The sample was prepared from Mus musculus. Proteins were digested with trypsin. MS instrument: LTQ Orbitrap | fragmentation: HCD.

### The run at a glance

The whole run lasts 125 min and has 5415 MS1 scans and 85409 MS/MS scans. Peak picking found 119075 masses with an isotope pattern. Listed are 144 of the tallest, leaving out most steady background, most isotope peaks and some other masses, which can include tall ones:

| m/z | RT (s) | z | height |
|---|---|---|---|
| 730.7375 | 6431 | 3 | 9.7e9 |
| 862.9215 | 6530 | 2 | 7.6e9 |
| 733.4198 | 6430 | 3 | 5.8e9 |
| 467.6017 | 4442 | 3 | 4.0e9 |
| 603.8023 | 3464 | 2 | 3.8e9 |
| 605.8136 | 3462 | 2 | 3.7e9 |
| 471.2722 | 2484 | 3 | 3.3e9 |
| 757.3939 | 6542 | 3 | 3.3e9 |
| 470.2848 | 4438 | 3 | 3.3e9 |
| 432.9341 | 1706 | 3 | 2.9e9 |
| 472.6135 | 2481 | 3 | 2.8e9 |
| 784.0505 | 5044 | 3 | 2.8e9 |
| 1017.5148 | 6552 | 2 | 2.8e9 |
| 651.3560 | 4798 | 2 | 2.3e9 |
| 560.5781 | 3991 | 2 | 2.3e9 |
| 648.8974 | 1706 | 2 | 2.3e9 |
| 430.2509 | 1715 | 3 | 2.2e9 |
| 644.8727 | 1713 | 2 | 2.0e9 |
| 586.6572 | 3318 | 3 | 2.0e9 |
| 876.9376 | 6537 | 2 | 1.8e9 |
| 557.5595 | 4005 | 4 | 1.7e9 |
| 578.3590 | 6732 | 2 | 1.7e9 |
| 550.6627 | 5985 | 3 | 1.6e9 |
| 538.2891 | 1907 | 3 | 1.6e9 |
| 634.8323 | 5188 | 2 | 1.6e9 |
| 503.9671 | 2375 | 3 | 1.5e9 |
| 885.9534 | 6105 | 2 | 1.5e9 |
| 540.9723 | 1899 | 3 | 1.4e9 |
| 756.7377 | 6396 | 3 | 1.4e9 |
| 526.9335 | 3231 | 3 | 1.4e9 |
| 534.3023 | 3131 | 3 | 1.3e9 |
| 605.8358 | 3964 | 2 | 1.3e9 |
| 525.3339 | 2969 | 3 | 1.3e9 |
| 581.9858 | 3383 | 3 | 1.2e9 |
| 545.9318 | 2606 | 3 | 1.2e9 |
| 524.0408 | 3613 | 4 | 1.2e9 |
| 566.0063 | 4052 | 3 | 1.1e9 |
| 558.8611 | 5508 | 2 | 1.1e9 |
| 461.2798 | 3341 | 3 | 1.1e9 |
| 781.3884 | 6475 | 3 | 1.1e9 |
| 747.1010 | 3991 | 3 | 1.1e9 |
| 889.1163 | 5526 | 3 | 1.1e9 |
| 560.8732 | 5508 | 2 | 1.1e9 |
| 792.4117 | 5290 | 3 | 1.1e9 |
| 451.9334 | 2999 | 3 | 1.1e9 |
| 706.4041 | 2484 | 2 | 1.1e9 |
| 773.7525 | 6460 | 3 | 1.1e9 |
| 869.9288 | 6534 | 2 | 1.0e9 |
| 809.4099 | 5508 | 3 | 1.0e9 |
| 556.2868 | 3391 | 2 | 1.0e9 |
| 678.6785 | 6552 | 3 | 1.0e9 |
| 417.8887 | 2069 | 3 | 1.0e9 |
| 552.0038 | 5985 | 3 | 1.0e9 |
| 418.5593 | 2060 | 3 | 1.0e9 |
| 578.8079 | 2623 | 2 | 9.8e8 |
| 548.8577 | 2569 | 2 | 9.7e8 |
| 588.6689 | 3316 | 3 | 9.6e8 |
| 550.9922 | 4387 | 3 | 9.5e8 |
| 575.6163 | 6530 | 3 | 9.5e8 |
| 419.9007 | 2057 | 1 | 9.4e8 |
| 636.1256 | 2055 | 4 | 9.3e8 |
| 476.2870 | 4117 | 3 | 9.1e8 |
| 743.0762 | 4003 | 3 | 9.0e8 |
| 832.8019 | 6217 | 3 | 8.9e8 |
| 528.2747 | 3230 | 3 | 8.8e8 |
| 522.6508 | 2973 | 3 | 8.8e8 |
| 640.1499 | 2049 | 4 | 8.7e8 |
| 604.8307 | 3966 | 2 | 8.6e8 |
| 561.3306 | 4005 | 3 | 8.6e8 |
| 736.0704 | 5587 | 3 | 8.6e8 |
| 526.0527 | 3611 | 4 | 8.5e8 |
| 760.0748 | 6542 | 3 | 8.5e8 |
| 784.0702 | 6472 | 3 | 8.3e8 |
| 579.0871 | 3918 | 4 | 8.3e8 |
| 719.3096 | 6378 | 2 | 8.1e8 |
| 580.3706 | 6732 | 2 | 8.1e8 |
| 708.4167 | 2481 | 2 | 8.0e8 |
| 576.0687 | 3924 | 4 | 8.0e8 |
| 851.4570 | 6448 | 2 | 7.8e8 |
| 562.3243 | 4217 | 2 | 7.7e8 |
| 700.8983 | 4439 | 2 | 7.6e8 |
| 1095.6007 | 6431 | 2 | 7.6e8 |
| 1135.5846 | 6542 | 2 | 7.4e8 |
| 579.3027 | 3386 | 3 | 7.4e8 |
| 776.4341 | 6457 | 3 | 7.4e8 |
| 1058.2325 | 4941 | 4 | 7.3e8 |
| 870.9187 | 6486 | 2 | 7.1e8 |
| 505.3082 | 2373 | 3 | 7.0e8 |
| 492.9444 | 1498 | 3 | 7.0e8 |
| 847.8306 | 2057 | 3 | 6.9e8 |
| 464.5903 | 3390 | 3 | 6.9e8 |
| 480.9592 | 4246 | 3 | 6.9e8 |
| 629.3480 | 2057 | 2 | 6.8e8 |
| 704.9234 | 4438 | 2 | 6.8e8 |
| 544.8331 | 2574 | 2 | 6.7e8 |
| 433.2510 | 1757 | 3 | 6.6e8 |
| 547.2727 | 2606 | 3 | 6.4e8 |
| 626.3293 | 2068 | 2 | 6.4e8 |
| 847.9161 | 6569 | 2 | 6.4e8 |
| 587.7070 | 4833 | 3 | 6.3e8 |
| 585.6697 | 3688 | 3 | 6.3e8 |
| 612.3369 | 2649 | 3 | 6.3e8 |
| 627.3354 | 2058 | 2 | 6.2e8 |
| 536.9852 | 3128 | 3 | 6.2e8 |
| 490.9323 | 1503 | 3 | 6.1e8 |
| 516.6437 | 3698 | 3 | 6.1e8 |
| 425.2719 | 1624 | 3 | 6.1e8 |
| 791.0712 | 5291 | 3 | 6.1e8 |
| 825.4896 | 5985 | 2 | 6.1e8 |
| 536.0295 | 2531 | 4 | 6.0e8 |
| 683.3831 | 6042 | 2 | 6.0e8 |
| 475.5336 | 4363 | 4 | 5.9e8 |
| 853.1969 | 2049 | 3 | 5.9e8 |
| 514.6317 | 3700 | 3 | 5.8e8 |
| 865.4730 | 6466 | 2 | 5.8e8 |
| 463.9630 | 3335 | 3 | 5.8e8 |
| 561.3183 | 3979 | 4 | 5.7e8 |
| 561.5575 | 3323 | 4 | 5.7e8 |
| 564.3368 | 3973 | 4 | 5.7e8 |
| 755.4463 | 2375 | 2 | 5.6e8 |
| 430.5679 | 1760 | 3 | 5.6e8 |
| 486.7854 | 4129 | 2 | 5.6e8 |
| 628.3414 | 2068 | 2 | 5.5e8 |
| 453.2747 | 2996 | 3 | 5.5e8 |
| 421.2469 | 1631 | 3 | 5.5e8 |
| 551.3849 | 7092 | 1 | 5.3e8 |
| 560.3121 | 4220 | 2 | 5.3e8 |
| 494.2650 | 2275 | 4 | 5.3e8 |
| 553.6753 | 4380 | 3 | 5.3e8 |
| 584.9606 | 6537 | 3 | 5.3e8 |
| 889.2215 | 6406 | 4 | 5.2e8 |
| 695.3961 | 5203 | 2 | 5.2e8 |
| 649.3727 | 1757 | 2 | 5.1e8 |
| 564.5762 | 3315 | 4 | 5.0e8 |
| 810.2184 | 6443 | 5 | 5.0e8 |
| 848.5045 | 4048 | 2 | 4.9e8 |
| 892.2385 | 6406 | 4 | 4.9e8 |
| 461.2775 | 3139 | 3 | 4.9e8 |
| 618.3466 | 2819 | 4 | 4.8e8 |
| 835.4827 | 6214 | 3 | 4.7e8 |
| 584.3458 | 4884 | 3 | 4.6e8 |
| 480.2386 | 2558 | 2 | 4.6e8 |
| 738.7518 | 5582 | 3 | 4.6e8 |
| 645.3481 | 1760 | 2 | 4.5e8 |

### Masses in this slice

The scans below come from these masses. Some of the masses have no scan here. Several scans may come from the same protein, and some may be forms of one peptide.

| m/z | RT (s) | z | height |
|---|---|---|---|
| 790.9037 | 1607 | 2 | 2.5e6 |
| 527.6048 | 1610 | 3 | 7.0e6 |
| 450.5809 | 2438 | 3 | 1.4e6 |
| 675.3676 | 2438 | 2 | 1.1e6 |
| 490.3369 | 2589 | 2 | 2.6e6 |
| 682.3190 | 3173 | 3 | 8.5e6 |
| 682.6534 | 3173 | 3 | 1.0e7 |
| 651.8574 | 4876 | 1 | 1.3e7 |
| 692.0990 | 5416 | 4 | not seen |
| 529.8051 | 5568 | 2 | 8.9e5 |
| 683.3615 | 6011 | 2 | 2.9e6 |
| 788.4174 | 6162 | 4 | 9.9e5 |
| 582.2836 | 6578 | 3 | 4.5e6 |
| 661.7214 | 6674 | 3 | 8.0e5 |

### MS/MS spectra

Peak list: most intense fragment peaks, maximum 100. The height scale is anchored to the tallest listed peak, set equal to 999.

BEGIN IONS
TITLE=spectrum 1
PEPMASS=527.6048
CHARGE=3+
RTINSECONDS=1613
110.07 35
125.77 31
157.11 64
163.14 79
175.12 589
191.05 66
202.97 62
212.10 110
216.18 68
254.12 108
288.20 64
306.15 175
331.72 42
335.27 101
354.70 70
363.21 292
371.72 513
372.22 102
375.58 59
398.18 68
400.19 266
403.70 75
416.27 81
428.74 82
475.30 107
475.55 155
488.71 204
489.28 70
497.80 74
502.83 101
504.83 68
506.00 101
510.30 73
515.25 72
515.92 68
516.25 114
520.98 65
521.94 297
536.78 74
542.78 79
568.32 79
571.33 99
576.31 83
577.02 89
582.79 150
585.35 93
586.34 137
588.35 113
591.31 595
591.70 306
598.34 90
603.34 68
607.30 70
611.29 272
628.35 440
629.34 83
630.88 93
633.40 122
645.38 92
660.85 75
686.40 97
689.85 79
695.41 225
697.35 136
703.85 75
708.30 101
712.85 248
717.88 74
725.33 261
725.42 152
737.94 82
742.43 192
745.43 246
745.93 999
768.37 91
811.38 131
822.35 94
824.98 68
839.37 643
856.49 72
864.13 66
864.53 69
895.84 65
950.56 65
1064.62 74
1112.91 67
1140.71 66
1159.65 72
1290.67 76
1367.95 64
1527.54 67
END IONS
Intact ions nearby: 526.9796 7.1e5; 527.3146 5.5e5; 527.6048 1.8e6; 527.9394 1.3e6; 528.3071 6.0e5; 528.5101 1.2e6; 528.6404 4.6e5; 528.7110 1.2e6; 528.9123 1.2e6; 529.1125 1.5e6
Explained peaks: 157.11 [y1-H2O] | 175.12 [y1] | 212.10 [internal PN] | 306.15 [b5^2] | 363.21 [y7-NH3^2] | 371.72 [y7^2] | 400.19 [b3] | 428.74 [y8^2] | 488.71 [b9-NH3^2] | 521.94 [precursor-NH3^3] | 542.78 [y10^2] | 571.33 [y5-NH3] | 582.79 [y11-NH3^2] | 588.35 [y5] | 591.31 [y11^2] | 611.29 [b5] | 628.35 [y6-NH3] | 645.38 [y6] | 660.85 [y12-NH3^2] | 703.85 [b13^2] | 708.30 [b6-NH3] | 717.88 [y13-NH3^2] | 725.33 [b6] | 742.43 [y7] | 811.38 [a7] | 822.35 [b7-NH3] | 839.37 [b7] | 856.49 [y8]
Peptide: (+42.01)-SNRPNNNPGGSLRR - 99%
From: E3 ubiquitin-protein ligase TRIP12 (Trip12, G5E870)

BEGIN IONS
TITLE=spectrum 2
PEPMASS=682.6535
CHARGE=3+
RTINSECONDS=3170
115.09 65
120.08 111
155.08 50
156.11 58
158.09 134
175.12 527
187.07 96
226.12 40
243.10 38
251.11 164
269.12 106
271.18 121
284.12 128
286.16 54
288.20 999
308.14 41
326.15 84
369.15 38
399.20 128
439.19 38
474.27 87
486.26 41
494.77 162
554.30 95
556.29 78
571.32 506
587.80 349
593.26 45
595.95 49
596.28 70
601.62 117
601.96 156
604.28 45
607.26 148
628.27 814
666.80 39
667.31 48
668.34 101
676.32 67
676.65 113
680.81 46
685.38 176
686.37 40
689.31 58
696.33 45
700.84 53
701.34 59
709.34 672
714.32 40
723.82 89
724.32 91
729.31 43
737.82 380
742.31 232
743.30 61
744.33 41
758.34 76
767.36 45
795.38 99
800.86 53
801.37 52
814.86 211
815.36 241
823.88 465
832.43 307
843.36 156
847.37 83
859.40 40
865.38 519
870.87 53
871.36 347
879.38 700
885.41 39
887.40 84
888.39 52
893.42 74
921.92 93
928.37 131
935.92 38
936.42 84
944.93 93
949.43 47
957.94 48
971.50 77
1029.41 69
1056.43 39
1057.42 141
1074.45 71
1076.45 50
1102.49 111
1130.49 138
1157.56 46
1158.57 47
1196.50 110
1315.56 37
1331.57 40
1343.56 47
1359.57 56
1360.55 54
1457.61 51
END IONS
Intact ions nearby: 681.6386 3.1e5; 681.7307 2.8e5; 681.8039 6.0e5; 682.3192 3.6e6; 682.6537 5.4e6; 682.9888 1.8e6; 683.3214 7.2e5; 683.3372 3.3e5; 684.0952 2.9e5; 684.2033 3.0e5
Explained peaks: 120.08 [imm F] | 155.08 [internal PG] | 158.09 [y1-NH3] | 175.12 [y1] | 187.07 [internal GE] | 269.12 [internal NPG] | 271.18 [y2-NH3] | 284.12 [internal PGE] | 286.16 [y5^2] | 288.20 [y2] | 474.27 [y4] | 486.26 [y8-NH3^2] | 494.77 [y8^2] | 554.30 [y5-NH3] | 571.32 [y5] | 587.80 [y10^2] | 601.62 [y17^3] | 601.96 [y17^3 isotope] | 668.34 [y6-NH3] | 676.65 [precursor-H2O^3] | 700.84 [y13-NH3^2] | 701.34 [y13-NH3^2 isotope] | 709.34 [y13^2] | 729.31 [b14-H2O^2] | 743.30 [b8] | 795.38 [y15^2] | 815.36 [b16^2] | 823.88 [y16^2] | 832.43 [y7] | 870.87 [b17-H2O^2] | 871.36 [b17-NH3^2] | 893.42 [y17-NH3^2] | 936.42 [b18^2] | 957.94 [y18-NH3^2] | 1157.56 [y10-NH3] | 1158.57 [y10-NH3 isotope] | 1196.50 [b12-H2O] | 1457.61 [b14-H2O]
Peptide: (+43.01)-AERGGDGGEGERFNPGELR - 85%
From: Transcription elongation regulator 1 (Tcerg1, Q8CGF7)

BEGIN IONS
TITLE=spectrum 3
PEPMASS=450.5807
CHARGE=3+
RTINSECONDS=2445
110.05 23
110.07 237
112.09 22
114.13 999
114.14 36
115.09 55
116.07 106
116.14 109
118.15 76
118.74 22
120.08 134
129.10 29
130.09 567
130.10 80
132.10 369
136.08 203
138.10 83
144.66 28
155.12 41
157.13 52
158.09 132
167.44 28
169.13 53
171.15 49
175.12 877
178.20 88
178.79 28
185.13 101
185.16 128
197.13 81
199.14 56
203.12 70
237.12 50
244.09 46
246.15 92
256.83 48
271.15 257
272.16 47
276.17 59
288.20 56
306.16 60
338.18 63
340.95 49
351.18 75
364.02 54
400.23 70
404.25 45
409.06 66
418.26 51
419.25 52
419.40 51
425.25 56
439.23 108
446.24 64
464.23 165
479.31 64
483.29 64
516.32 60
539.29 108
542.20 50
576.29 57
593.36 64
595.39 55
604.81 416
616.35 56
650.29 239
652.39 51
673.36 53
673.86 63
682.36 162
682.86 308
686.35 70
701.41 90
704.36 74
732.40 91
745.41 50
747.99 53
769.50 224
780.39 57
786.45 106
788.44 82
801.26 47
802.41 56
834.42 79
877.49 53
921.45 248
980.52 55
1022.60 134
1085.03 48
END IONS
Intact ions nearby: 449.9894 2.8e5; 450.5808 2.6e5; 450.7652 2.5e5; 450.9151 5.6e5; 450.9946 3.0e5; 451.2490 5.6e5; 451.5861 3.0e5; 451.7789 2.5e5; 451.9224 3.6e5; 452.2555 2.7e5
Explained peaks: 112.09 [imm R-NH3] | 114.13 [a1] | 158.09 [y1-NH3] | 175.12 [y1] | 244.09 [internal GEG] | 272.16 [internal SAI] | 276.17 [y2] | 446.24 [internal MK(+28.03)SA] | 464.23 [y4] | 516.32 [b4] | 539.29 [y10^2] | 604.81 [y11^2] | 650.29 [y6] | 834.42 [y8] | 921.45 [y9]
Peptide: (+28.03)-LMK(+28.03)SAIGEGMTR - 90%
From: V-type proton ATPase subunit B, brain isoform (Atp6v1b2, P62814) (or a close relative)

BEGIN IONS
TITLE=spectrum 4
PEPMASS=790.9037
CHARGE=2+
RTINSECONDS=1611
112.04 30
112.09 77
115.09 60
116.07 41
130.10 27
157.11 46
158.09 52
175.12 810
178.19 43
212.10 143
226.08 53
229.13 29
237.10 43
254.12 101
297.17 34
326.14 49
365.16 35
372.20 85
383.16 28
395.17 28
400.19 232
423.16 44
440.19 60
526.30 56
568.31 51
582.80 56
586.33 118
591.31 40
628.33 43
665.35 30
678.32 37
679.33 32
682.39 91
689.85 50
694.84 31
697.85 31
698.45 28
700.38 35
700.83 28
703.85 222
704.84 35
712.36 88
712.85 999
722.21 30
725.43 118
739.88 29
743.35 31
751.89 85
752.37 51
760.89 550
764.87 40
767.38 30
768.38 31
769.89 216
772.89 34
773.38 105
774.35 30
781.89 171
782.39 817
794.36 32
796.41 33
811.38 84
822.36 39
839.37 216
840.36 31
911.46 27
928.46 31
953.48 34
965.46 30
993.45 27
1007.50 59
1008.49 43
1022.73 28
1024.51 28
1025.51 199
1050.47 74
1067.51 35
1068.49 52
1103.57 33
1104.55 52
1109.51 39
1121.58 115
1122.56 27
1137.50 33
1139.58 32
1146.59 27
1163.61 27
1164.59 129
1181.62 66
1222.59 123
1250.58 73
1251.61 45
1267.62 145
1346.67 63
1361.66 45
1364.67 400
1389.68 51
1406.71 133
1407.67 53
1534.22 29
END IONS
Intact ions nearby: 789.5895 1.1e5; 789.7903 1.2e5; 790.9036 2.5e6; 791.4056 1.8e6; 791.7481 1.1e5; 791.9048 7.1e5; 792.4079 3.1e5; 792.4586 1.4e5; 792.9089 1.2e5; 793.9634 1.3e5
Same neutral mass as scan 1, at another charge and at about the same time. Recurring here: scan 1's b3, b7, b13^2, y1 and y11^2.
Explained peaks: 112.09 [imm R-NH3] | 157.11 [y1-H2O] | 158.09 [y1-NH3] | 175.12 [y1] | 212.10 [internal PGG] | 226.08 [b2-H2O] | 326.14 [internal PNN] | 372.20 [a3] | 383.16 [b3-NH3] | 400.19 [b3] | 440.19 [internal PNNN] | 582.80 [y11-NH3^2] | 591.31 [y11^2] | 694.84 [b13-H2O^2] | 703.85 [b13^2] | 781.89 [precursor-H2O^2] | 782.39 [precursor-NH3^2] | 811.38 [a7] | 822.36 [b7-NH3] | 839.37 [b7] | 953.48 [y9-NH3] | 993.45 [b9] | 1050.47 [b10] | 1109.51 [a11] | 1137.50 [b11] | 1163.61 [y11-H2O] | 1164.59 [y11-NH3] | 1181.62 [y11] | 1222.59 [a12] | 1250.58 [b12] | 1389.68 [b13-NH3] | 1406.71 [b13]
Peptide: (+42.01)-SNRPNNNPGGSLRR - 99%
From: E3 ubiquitin-protein ligase TRIP12 (Trip12, G5E870)

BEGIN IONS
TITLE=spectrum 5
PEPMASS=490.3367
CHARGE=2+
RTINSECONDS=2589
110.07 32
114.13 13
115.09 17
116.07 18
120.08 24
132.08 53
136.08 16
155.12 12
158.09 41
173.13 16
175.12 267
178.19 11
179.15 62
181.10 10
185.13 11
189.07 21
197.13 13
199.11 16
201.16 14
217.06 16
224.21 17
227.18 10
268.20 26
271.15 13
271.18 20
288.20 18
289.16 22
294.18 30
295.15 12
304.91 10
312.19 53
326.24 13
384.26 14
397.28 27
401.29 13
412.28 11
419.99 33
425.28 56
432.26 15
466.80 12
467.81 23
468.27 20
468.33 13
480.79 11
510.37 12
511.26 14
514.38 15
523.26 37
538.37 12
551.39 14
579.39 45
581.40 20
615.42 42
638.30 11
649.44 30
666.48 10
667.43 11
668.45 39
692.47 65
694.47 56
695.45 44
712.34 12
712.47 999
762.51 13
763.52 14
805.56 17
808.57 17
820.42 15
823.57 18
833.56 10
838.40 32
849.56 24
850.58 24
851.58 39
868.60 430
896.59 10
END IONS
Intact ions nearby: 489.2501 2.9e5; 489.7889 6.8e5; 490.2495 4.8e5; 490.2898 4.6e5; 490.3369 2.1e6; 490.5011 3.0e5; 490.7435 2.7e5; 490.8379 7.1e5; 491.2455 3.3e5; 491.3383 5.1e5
Explained peaks: 158.09 [y1-NH3] | 175.12 [y1] | 271.18 [y2-NH3] | 288.20 [y2] | 384.26 [y3-NH3] | 401.29 [y3] | 579.39 [b5] | 692.47 [b6] | 805.56 [b7] | 823.57 [y7]
Peptide: (+28.03)-QLPLVLLR - 90%
From: Limbic system-associated membrane protein (Lsamp, Q8BLK3)

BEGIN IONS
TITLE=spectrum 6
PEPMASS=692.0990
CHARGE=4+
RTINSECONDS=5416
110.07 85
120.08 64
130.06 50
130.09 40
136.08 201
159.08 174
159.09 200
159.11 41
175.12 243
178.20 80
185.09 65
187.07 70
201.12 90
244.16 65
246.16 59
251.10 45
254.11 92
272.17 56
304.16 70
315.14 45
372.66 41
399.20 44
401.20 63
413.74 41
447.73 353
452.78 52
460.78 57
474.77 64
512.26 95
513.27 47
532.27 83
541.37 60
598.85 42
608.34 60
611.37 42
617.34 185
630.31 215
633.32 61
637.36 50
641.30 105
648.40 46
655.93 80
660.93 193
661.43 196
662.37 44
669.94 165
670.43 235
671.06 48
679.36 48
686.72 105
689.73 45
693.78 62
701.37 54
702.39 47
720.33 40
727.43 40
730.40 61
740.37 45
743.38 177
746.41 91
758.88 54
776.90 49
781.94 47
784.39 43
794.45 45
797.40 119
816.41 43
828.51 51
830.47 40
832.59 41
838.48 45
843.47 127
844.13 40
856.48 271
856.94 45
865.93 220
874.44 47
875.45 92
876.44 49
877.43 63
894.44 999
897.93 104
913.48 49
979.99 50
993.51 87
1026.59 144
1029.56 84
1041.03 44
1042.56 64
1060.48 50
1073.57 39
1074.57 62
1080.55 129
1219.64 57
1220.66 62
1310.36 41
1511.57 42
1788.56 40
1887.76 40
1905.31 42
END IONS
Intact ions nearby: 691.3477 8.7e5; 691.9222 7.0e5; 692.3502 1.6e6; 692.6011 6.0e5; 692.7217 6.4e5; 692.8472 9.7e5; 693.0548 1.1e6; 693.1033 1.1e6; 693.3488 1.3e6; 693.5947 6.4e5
Explained peaks: 110.07 [imm H] | 159.08 [a2] | 159.09 [imm W] | 175.12 [y1] | 187.07 [b2] | 201.12 [internal LS] | 246.16 [y2] | 315.14 [internal WQ] | 399.20 [y7^2] | 447.73 [y8^2] | 512.26 [y4] | 513.27 [b9-NH3^2] | 532.27 [y10-NH3^2] | 630.31 [b6] | 641.30 [y5] | 740.37 [y6] | 743.38 [b7] | 797.40 [y7] | 838.48 [b8-H2O] | 856.48 [b8] | 876.44 [y8-H2O] | 877.43 [y8-NH3] | 894.44 [y8] | 993.51 [y9] | 1042.56 [b9] | 1080.55 [y10]
Peptide: DAETGK(+28.03)ILWQGTEDLSVPGVEHEAR - 85%
From: Retinal rod rhodopsin-sensitive cGMP 3',5'-cyclic phosphodiesterase subunit delta (Pde6d, O55057)

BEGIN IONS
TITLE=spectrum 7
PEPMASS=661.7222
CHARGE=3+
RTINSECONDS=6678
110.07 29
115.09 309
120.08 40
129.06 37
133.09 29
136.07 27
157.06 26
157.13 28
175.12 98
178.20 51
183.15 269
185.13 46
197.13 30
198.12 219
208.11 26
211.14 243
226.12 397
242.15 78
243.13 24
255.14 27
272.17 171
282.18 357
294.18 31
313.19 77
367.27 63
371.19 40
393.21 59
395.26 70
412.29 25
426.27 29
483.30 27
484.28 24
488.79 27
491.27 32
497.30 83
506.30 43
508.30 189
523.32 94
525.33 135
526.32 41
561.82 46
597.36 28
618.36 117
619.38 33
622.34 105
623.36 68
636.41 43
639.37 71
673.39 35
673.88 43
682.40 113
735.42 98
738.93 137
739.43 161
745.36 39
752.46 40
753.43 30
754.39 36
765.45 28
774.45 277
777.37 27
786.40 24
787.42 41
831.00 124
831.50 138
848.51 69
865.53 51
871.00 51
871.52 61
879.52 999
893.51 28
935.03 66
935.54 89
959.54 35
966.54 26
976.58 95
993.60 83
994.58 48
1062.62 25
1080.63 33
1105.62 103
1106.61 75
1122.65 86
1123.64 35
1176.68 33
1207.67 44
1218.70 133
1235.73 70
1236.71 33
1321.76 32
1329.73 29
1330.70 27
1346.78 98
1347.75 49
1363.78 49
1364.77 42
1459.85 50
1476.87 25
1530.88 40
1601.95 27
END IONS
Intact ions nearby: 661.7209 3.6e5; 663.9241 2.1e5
Explained peaks: 157.13 [internal LA-CO] | 175.12 [y1] | 183.15 [internal PL-CO] | 185.13 [internal LA] | 198.12 [a2] | 208.11 [b2-H2O] | 211.14 [internal PL] | 226.12 [b2] | 242.15 [internal LQ] | 243.13 [internal LE] | 255.14 [y2-NH3] | 272.17 [y2] | 282.18 [internal PLA] | 313.19 [internal ALQ] | 371.19 [internal QLE] | 395.26 [internal PLAL] | 426.27 [internal LALQ] | 484.28 [internal LQLE] | 488.79 [y8-NH3^2] | 497.30 [y8^2] | 508.30 [y4-NH3] | 523.32 [internal PLALQ] | 525.33 [y4] | 561.82 [y9^2] | 618.36 [y10^2] | 622.34 [y5-NH3] | 636.41 [internal PLALQL] | 639.37 [y5] | 673.39 [y11-H2O^2] | 673.88 [y11-NH3^2] | 682.40 [y11^2] | 735.42 [y6-NH3] | 738.93 [y12^2] | 739.43 [y12^2 isotope] | 752.46 [y6] | 765.45 [y13-H2O^2] | 774.45 [y13^2] | 831.00 [y14^2] | 831.50 [y14^2 isotope] | 848.51 [y7-NH3] | 865.53 [y7] | 871.00 [y15-NH3^2] | 879.52 [y15^2] | 935.03 [y16-NH3^2] | 935.54 [y16-NH3^2 isotope] | 976.58 [y8-NH3] | 993.60 [y8] | 1105.62 [y9-NH3] | 1122.65 [y9] | 1218.70 [y10-NH3] | 1235.73 [y10] | 1346.78 [y11-NH3] | 1363.78 [y11] | 1459.85 [y12-NH3] | 1476.87 [y12] | 1530.88 [y13-NH3]
Peptide: PQPLALQLEQLLNPRPR - 99%
From: Protein AATF (Aatf, Q9JKX4)

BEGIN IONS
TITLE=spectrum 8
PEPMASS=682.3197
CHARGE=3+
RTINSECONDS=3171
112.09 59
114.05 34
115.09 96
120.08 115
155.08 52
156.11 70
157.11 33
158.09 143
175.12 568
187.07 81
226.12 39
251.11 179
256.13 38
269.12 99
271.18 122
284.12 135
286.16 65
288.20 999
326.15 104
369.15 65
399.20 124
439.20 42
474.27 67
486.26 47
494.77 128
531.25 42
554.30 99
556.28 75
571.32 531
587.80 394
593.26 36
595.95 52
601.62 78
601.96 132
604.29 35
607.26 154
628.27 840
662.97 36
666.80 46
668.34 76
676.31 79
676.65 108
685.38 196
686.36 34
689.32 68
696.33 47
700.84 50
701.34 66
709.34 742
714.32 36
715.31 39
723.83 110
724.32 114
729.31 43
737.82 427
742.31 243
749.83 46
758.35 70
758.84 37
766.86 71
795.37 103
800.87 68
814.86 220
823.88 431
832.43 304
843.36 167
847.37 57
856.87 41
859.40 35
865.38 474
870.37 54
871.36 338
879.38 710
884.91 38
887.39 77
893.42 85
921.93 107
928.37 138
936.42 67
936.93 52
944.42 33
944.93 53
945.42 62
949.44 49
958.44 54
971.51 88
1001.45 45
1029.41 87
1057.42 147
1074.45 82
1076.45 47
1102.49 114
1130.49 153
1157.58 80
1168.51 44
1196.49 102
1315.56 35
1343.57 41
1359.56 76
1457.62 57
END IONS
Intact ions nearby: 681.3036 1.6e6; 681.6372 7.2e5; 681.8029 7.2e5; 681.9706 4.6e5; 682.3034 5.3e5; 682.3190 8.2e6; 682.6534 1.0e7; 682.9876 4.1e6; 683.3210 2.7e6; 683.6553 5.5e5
Against scan 2, this peptide measures about 1.00 Da lighter. Shared peaks include that scan's y5, y5^2, y7, y8^2, y10^2, y13^2, y15^2 and y16^2. Moved by the same mass, divided by the ion's charge: scan 2's b8 to 742.31, b16^2 to 814.86.
Explained peaks: 112.09 [imm R-NH3] | 114.05 [b1] | 120.08 [imm F] | 155.08 [internal PG] | 157.11 [y1-H2O] | 158.09 [y1-NH3] | 175.12 [y1] | 187.07 [internal GE] | 269.12 [internal NPG] | 271.18 [y2-NH3] | 284.12 [internal PGE] | 286.16 [y5^2] | 288.20 [y2] | 399.20 [b3] | 439.20 [b4-NH3] | 474.27 [y4] | 486.26 [y8-NH3^2] | 494.77 [y8^2] | 554.30 [y5-NH3] | 571.32 [y5] | 587.80 [y10^2] | 607.26 [b12^2] | 628.27 [b6] | 668.34 [y6-NH3] | 676.31 [precursor-H2O^3] | 676.65 [precursor-NH3^3] | 709.34 [y13^2] | 714.32 [a8] | 729.31 [b14-NH3^2] | 737.82 [b14^2] | 742.31 [b8] | 758.35 [y14-NH3^2] | 766.86 [y14^2] | 795.37 [y15^2] | 814.86 [b16^2] | 823.88 [y16^2] | 832.43 [y7] | 843.36 [a9] | 870.37 [b17-H2O^2] | 871.36 [b9] | 879.38 [b17^2] | 893.42 [y17-NH3^2] | 928.37 [b10] | 971.51 [y8-NH3] | 1057.42 [b11] | 1157.58 [y10-NH3] | 1196.49 [b12-NH3] | 1343.57 [b13-NH3] | 1457.62 [b14-NH3]
Peptide: (+42.01)-AERGGDGGEGERFNPGELR - 99%
From: Transcription elongation regulator 1 (Tcerg1, Q8CGF7)

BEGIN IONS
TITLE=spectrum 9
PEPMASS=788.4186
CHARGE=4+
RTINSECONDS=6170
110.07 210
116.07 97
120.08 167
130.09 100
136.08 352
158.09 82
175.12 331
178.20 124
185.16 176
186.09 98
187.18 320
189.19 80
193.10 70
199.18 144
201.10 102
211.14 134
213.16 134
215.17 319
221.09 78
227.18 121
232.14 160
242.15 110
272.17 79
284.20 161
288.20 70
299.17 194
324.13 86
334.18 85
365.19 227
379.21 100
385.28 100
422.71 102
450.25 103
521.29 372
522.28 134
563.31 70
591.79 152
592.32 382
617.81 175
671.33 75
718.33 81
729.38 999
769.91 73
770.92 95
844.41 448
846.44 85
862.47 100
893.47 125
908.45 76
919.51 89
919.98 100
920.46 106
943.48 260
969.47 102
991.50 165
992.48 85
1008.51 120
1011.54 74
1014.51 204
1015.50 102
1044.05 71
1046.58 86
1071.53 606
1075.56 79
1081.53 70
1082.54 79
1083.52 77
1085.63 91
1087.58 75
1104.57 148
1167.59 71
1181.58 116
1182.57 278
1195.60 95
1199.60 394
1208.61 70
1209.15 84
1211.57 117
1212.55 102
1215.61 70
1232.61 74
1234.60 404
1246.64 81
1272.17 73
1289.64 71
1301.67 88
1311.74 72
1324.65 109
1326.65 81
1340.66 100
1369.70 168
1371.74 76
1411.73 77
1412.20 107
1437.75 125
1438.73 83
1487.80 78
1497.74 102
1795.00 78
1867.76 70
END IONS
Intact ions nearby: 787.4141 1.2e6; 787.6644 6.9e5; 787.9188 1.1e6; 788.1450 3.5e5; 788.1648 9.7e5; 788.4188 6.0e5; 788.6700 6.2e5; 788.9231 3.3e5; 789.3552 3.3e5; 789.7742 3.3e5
Explained peaks: 110.07 [imm H] | 120.08 [imm F] | 136.08 [imm Y] | 158.09 [y1-NH3] | 175.12 [y1] | 186.09 [internal QG] | 189.19 [a2] | 193.10 [internal GY-CO] | 199.18 [internal LL-CO] | 221.09 [internal GY] | 227.18 [internal LL] | 232.14 [y2] | 242.15 [internal LQ] | 284.20 [internal LLG] | 299.17 [internal LQG] | 324.13 [internal DHA] | 334.18 [internal LGY] | 365.19 [y7^2] | 379.21 [y3] | 422.71 [y8^2] | 450.25 [y4] | 521.29 [y5] | 591.79 [y12-NH3^2] | 592.32 [y6] | 729.38 [y7] | 770.92 [b13^2] | 844.41 [y8] | 943.48 [y9] | 1014.51 [y10] | 1071.53 [y11] | 1181.58 [y12-H2O] | 1182.57 [y12-NH3] | 1199.60 [y12] | 1369.70 [y14] | 1497.74 [y15]
Peptide: (+32.06)-ALLGYADNQC(+57.02)K(+32.06)LELQGIQGAVDHAAAFGR - 90%
From: Glyoxalase domain-containing protein 4 (Glod4, Q9CPV4)

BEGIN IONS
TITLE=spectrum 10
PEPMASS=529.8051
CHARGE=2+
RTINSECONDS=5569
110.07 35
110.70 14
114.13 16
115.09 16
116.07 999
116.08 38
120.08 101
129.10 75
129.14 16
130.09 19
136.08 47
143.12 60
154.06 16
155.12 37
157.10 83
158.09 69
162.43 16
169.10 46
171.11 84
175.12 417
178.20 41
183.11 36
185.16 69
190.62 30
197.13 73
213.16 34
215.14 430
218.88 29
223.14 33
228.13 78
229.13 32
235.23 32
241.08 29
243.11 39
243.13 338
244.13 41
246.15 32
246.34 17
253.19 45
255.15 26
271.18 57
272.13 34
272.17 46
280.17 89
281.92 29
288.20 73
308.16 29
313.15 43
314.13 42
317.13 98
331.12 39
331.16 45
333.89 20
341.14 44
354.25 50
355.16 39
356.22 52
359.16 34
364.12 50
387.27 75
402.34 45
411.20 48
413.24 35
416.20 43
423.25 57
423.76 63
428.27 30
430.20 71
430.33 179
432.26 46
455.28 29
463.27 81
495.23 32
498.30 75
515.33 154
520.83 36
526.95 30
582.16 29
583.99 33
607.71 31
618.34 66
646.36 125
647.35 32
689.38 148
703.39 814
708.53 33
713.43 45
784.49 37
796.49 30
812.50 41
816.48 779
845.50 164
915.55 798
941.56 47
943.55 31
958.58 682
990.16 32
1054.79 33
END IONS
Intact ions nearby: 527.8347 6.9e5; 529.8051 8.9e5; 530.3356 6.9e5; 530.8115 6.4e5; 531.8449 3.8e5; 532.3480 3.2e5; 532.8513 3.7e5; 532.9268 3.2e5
Explained peaks: 116.07 [a1] | 143.12 [internal LG-CO] | 158.09 [y1-NH3] | 171.11 [internal LG] | 175.12 [y1] | 185.16 [internal VL-CO] | 213.16 [internal VL] | 215.14 [a2] | 228.13 [internal QV] | 243.13 [b2] | 271.18 [y2-NH3] | 288.20 [y2] | 317.13 [internal GMQ] | 356.22 [b3] | 387.27 [y3] | 413.24 [b4] | 416.20 [internal GMQV] | 498.30 [y4-NH3] | 515.33 [y4] | 646.36 [y5] | 703.39 [y6] | 816.48 [y7] | 915.55 [y8]
Peptide: (+28.03)-DVLGMQVLR - 90%
From: Glyoxalase domain-containing protein 4 (Glod4, Q9CPV4)

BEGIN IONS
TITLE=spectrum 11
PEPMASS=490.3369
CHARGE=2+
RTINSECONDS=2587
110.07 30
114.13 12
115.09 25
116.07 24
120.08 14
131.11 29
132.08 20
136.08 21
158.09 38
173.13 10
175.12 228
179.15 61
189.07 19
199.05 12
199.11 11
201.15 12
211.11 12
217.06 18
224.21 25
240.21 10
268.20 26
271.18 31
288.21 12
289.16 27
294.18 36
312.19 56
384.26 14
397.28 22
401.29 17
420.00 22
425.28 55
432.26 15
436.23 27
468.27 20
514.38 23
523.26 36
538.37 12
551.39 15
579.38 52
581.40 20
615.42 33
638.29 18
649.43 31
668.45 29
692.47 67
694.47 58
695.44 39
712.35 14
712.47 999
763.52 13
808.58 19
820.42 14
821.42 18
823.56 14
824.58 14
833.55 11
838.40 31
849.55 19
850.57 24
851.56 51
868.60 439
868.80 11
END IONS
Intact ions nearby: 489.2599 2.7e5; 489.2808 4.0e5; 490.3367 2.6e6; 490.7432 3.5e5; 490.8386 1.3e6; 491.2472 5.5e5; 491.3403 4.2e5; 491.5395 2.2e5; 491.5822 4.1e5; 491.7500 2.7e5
Same precursor as scan 5 and at about the same time. Recurring here: that scan's b5, b6, y1, y2, y3 and y7.
Explained peaks: 158.09 [y1-NH3] | 175.12 [y1] | 271.18 [y2-NH3] | 288.21 [y2] | 384.26 [y3-NH3] | 401.29 [y3] | 551.39 [a5] | 579.38 [b5] | 692.47 [b6] | 823.56 [y7]
Peptide: (+28.03)-QLPLVLLR - 90%
From: Limbic system-associated membrane protein (Lsamp, Q8BLK3)

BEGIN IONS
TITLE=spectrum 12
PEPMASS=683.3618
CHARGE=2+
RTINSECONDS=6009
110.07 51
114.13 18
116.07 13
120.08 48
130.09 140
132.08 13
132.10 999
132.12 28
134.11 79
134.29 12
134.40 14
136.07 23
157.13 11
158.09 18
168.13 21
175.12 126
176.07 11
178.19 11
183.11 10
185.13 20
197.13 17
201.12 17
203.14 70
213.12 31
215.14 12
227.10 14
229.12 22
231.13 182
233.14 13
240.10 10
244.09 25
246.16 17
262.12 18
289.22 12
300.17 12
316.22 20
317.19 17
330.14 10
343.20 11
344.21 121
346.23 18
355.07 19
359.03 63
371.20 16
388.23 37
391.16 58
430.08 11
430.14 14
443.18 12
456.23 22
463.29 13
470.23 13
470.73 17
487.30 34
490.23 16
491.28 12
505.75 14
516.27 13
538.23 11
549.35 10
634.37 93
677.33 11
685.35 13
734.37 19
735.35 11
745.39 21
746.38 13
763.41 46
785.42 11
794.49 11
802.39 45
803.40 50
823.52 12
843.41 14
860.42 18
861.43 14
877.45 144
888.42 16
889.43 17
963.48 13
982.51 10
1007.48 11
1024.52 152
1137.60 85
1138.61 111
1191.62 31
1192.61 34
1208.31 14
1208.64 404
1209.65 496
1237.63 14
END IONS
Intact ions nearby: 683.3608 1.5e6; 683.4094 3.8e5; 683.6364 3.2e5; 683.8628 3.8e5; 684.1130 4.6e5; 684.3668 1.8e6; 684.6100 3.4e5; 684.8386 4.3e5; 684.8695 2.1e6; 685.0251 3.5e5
Explained peaks: 120.08 [imm F] | 130.09 [a1] | 158.09 [y1-NH3] | 175.12 [y1] | 201.12 [a2] | 229.12 [b2] | 246.16 [y2] | 300.17 [y3-NH3] | 317.19 [y3] | 371.20 [y4-NH3] | 388.23 [y4] | 391.16 [internal FNE] | 487.30 [y5] | 490.23 [internal NEFV] | 538.23 [internal FNEF] | 634.37 [y6] | 745.39 [y7-H2O] | 746.38 [y7-NH3] | 763.41 [y7] | 860.42 [y8-NH3] | 877.45 [y8] | 1024.52 [y9] | 1137.60 [y10] | 1138.61 [y10 isotope] | 1191.62 [b11] | 1192.61 [b11 isotope] | 1208.64 [y11] | 1209.65 [y11 isotope]
Peptide: (+28.03)-EALFNEFVAAAR - 90%
From: Transcription elongation regulator 1 (Tcerg1, Q8CGF7)

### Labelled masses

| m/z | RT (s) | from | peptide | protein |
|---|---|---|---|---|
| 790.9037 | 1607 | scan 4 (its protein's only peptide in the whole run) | (+42.01)-SNRPNNNPGGSLRR | Trip12 (rests on one peptide) |
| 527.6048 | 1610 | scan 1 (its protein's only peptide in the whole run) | (+42.01)-SNRPNNNPGGSLRR | Trip12 (rests on one peptide) |
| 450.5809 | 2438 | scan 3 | (+28.03)-LMK(+28.03)SAIGEGMTR | Atp6v1b2 (or a close relative) |
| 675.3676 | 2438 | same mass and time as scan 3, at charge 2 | (+28.03)-LMK(+28.03)SAIGEGMTR | Atp6v1b2 (or a close relative) |
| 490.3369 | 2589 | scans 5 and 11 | (+28.03)-QLPLVLLR | Lsamp |
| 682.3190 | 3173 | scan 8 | (+42.01)-AERGGDGGEGERFNPGELR | Tcerg1 |
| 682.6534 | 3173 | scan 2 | (+43.01)-AERGGDGGEGERFNPGELR | Tcerg1 |
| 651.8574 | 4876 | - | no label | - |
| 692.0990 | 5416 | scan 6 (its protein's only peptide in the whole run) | DAETGK(+28.03)ILWQGTEDLSVPGVEHEAR | Pde6d (rests on one peptide) |
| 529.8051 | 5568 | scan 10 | (+28.03)-DVLGMQVLR | Glod4 |
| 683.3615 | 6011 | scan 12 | (+28.03)-EALFNEFVAAAR | Tcerg1 |
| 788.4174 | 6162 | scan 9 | (+32.06)-ALLGYADNQC(+57.02)K(+32.06)LELQGIQGAVDHAAAFGR | Glod4 |
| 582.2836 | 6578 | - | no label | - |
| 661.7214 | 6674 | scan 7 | PQPLALQLEQLLNPRPR | Aatf |

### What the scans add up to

- Scans 2, 8 and 12: 2 peptides of Transcription elongation regulator 1 (Tcerg1, Q8CGF7). These scans cover residues 2-20 and 772-783 of its 1100 residues.
- Scans 9 and 10: 2 peptides of Glyoxalase domain-containing protein 4 (Glod4, Q9CPV4). These scans cover residues 25-33 and 173-201 of its 298 residues.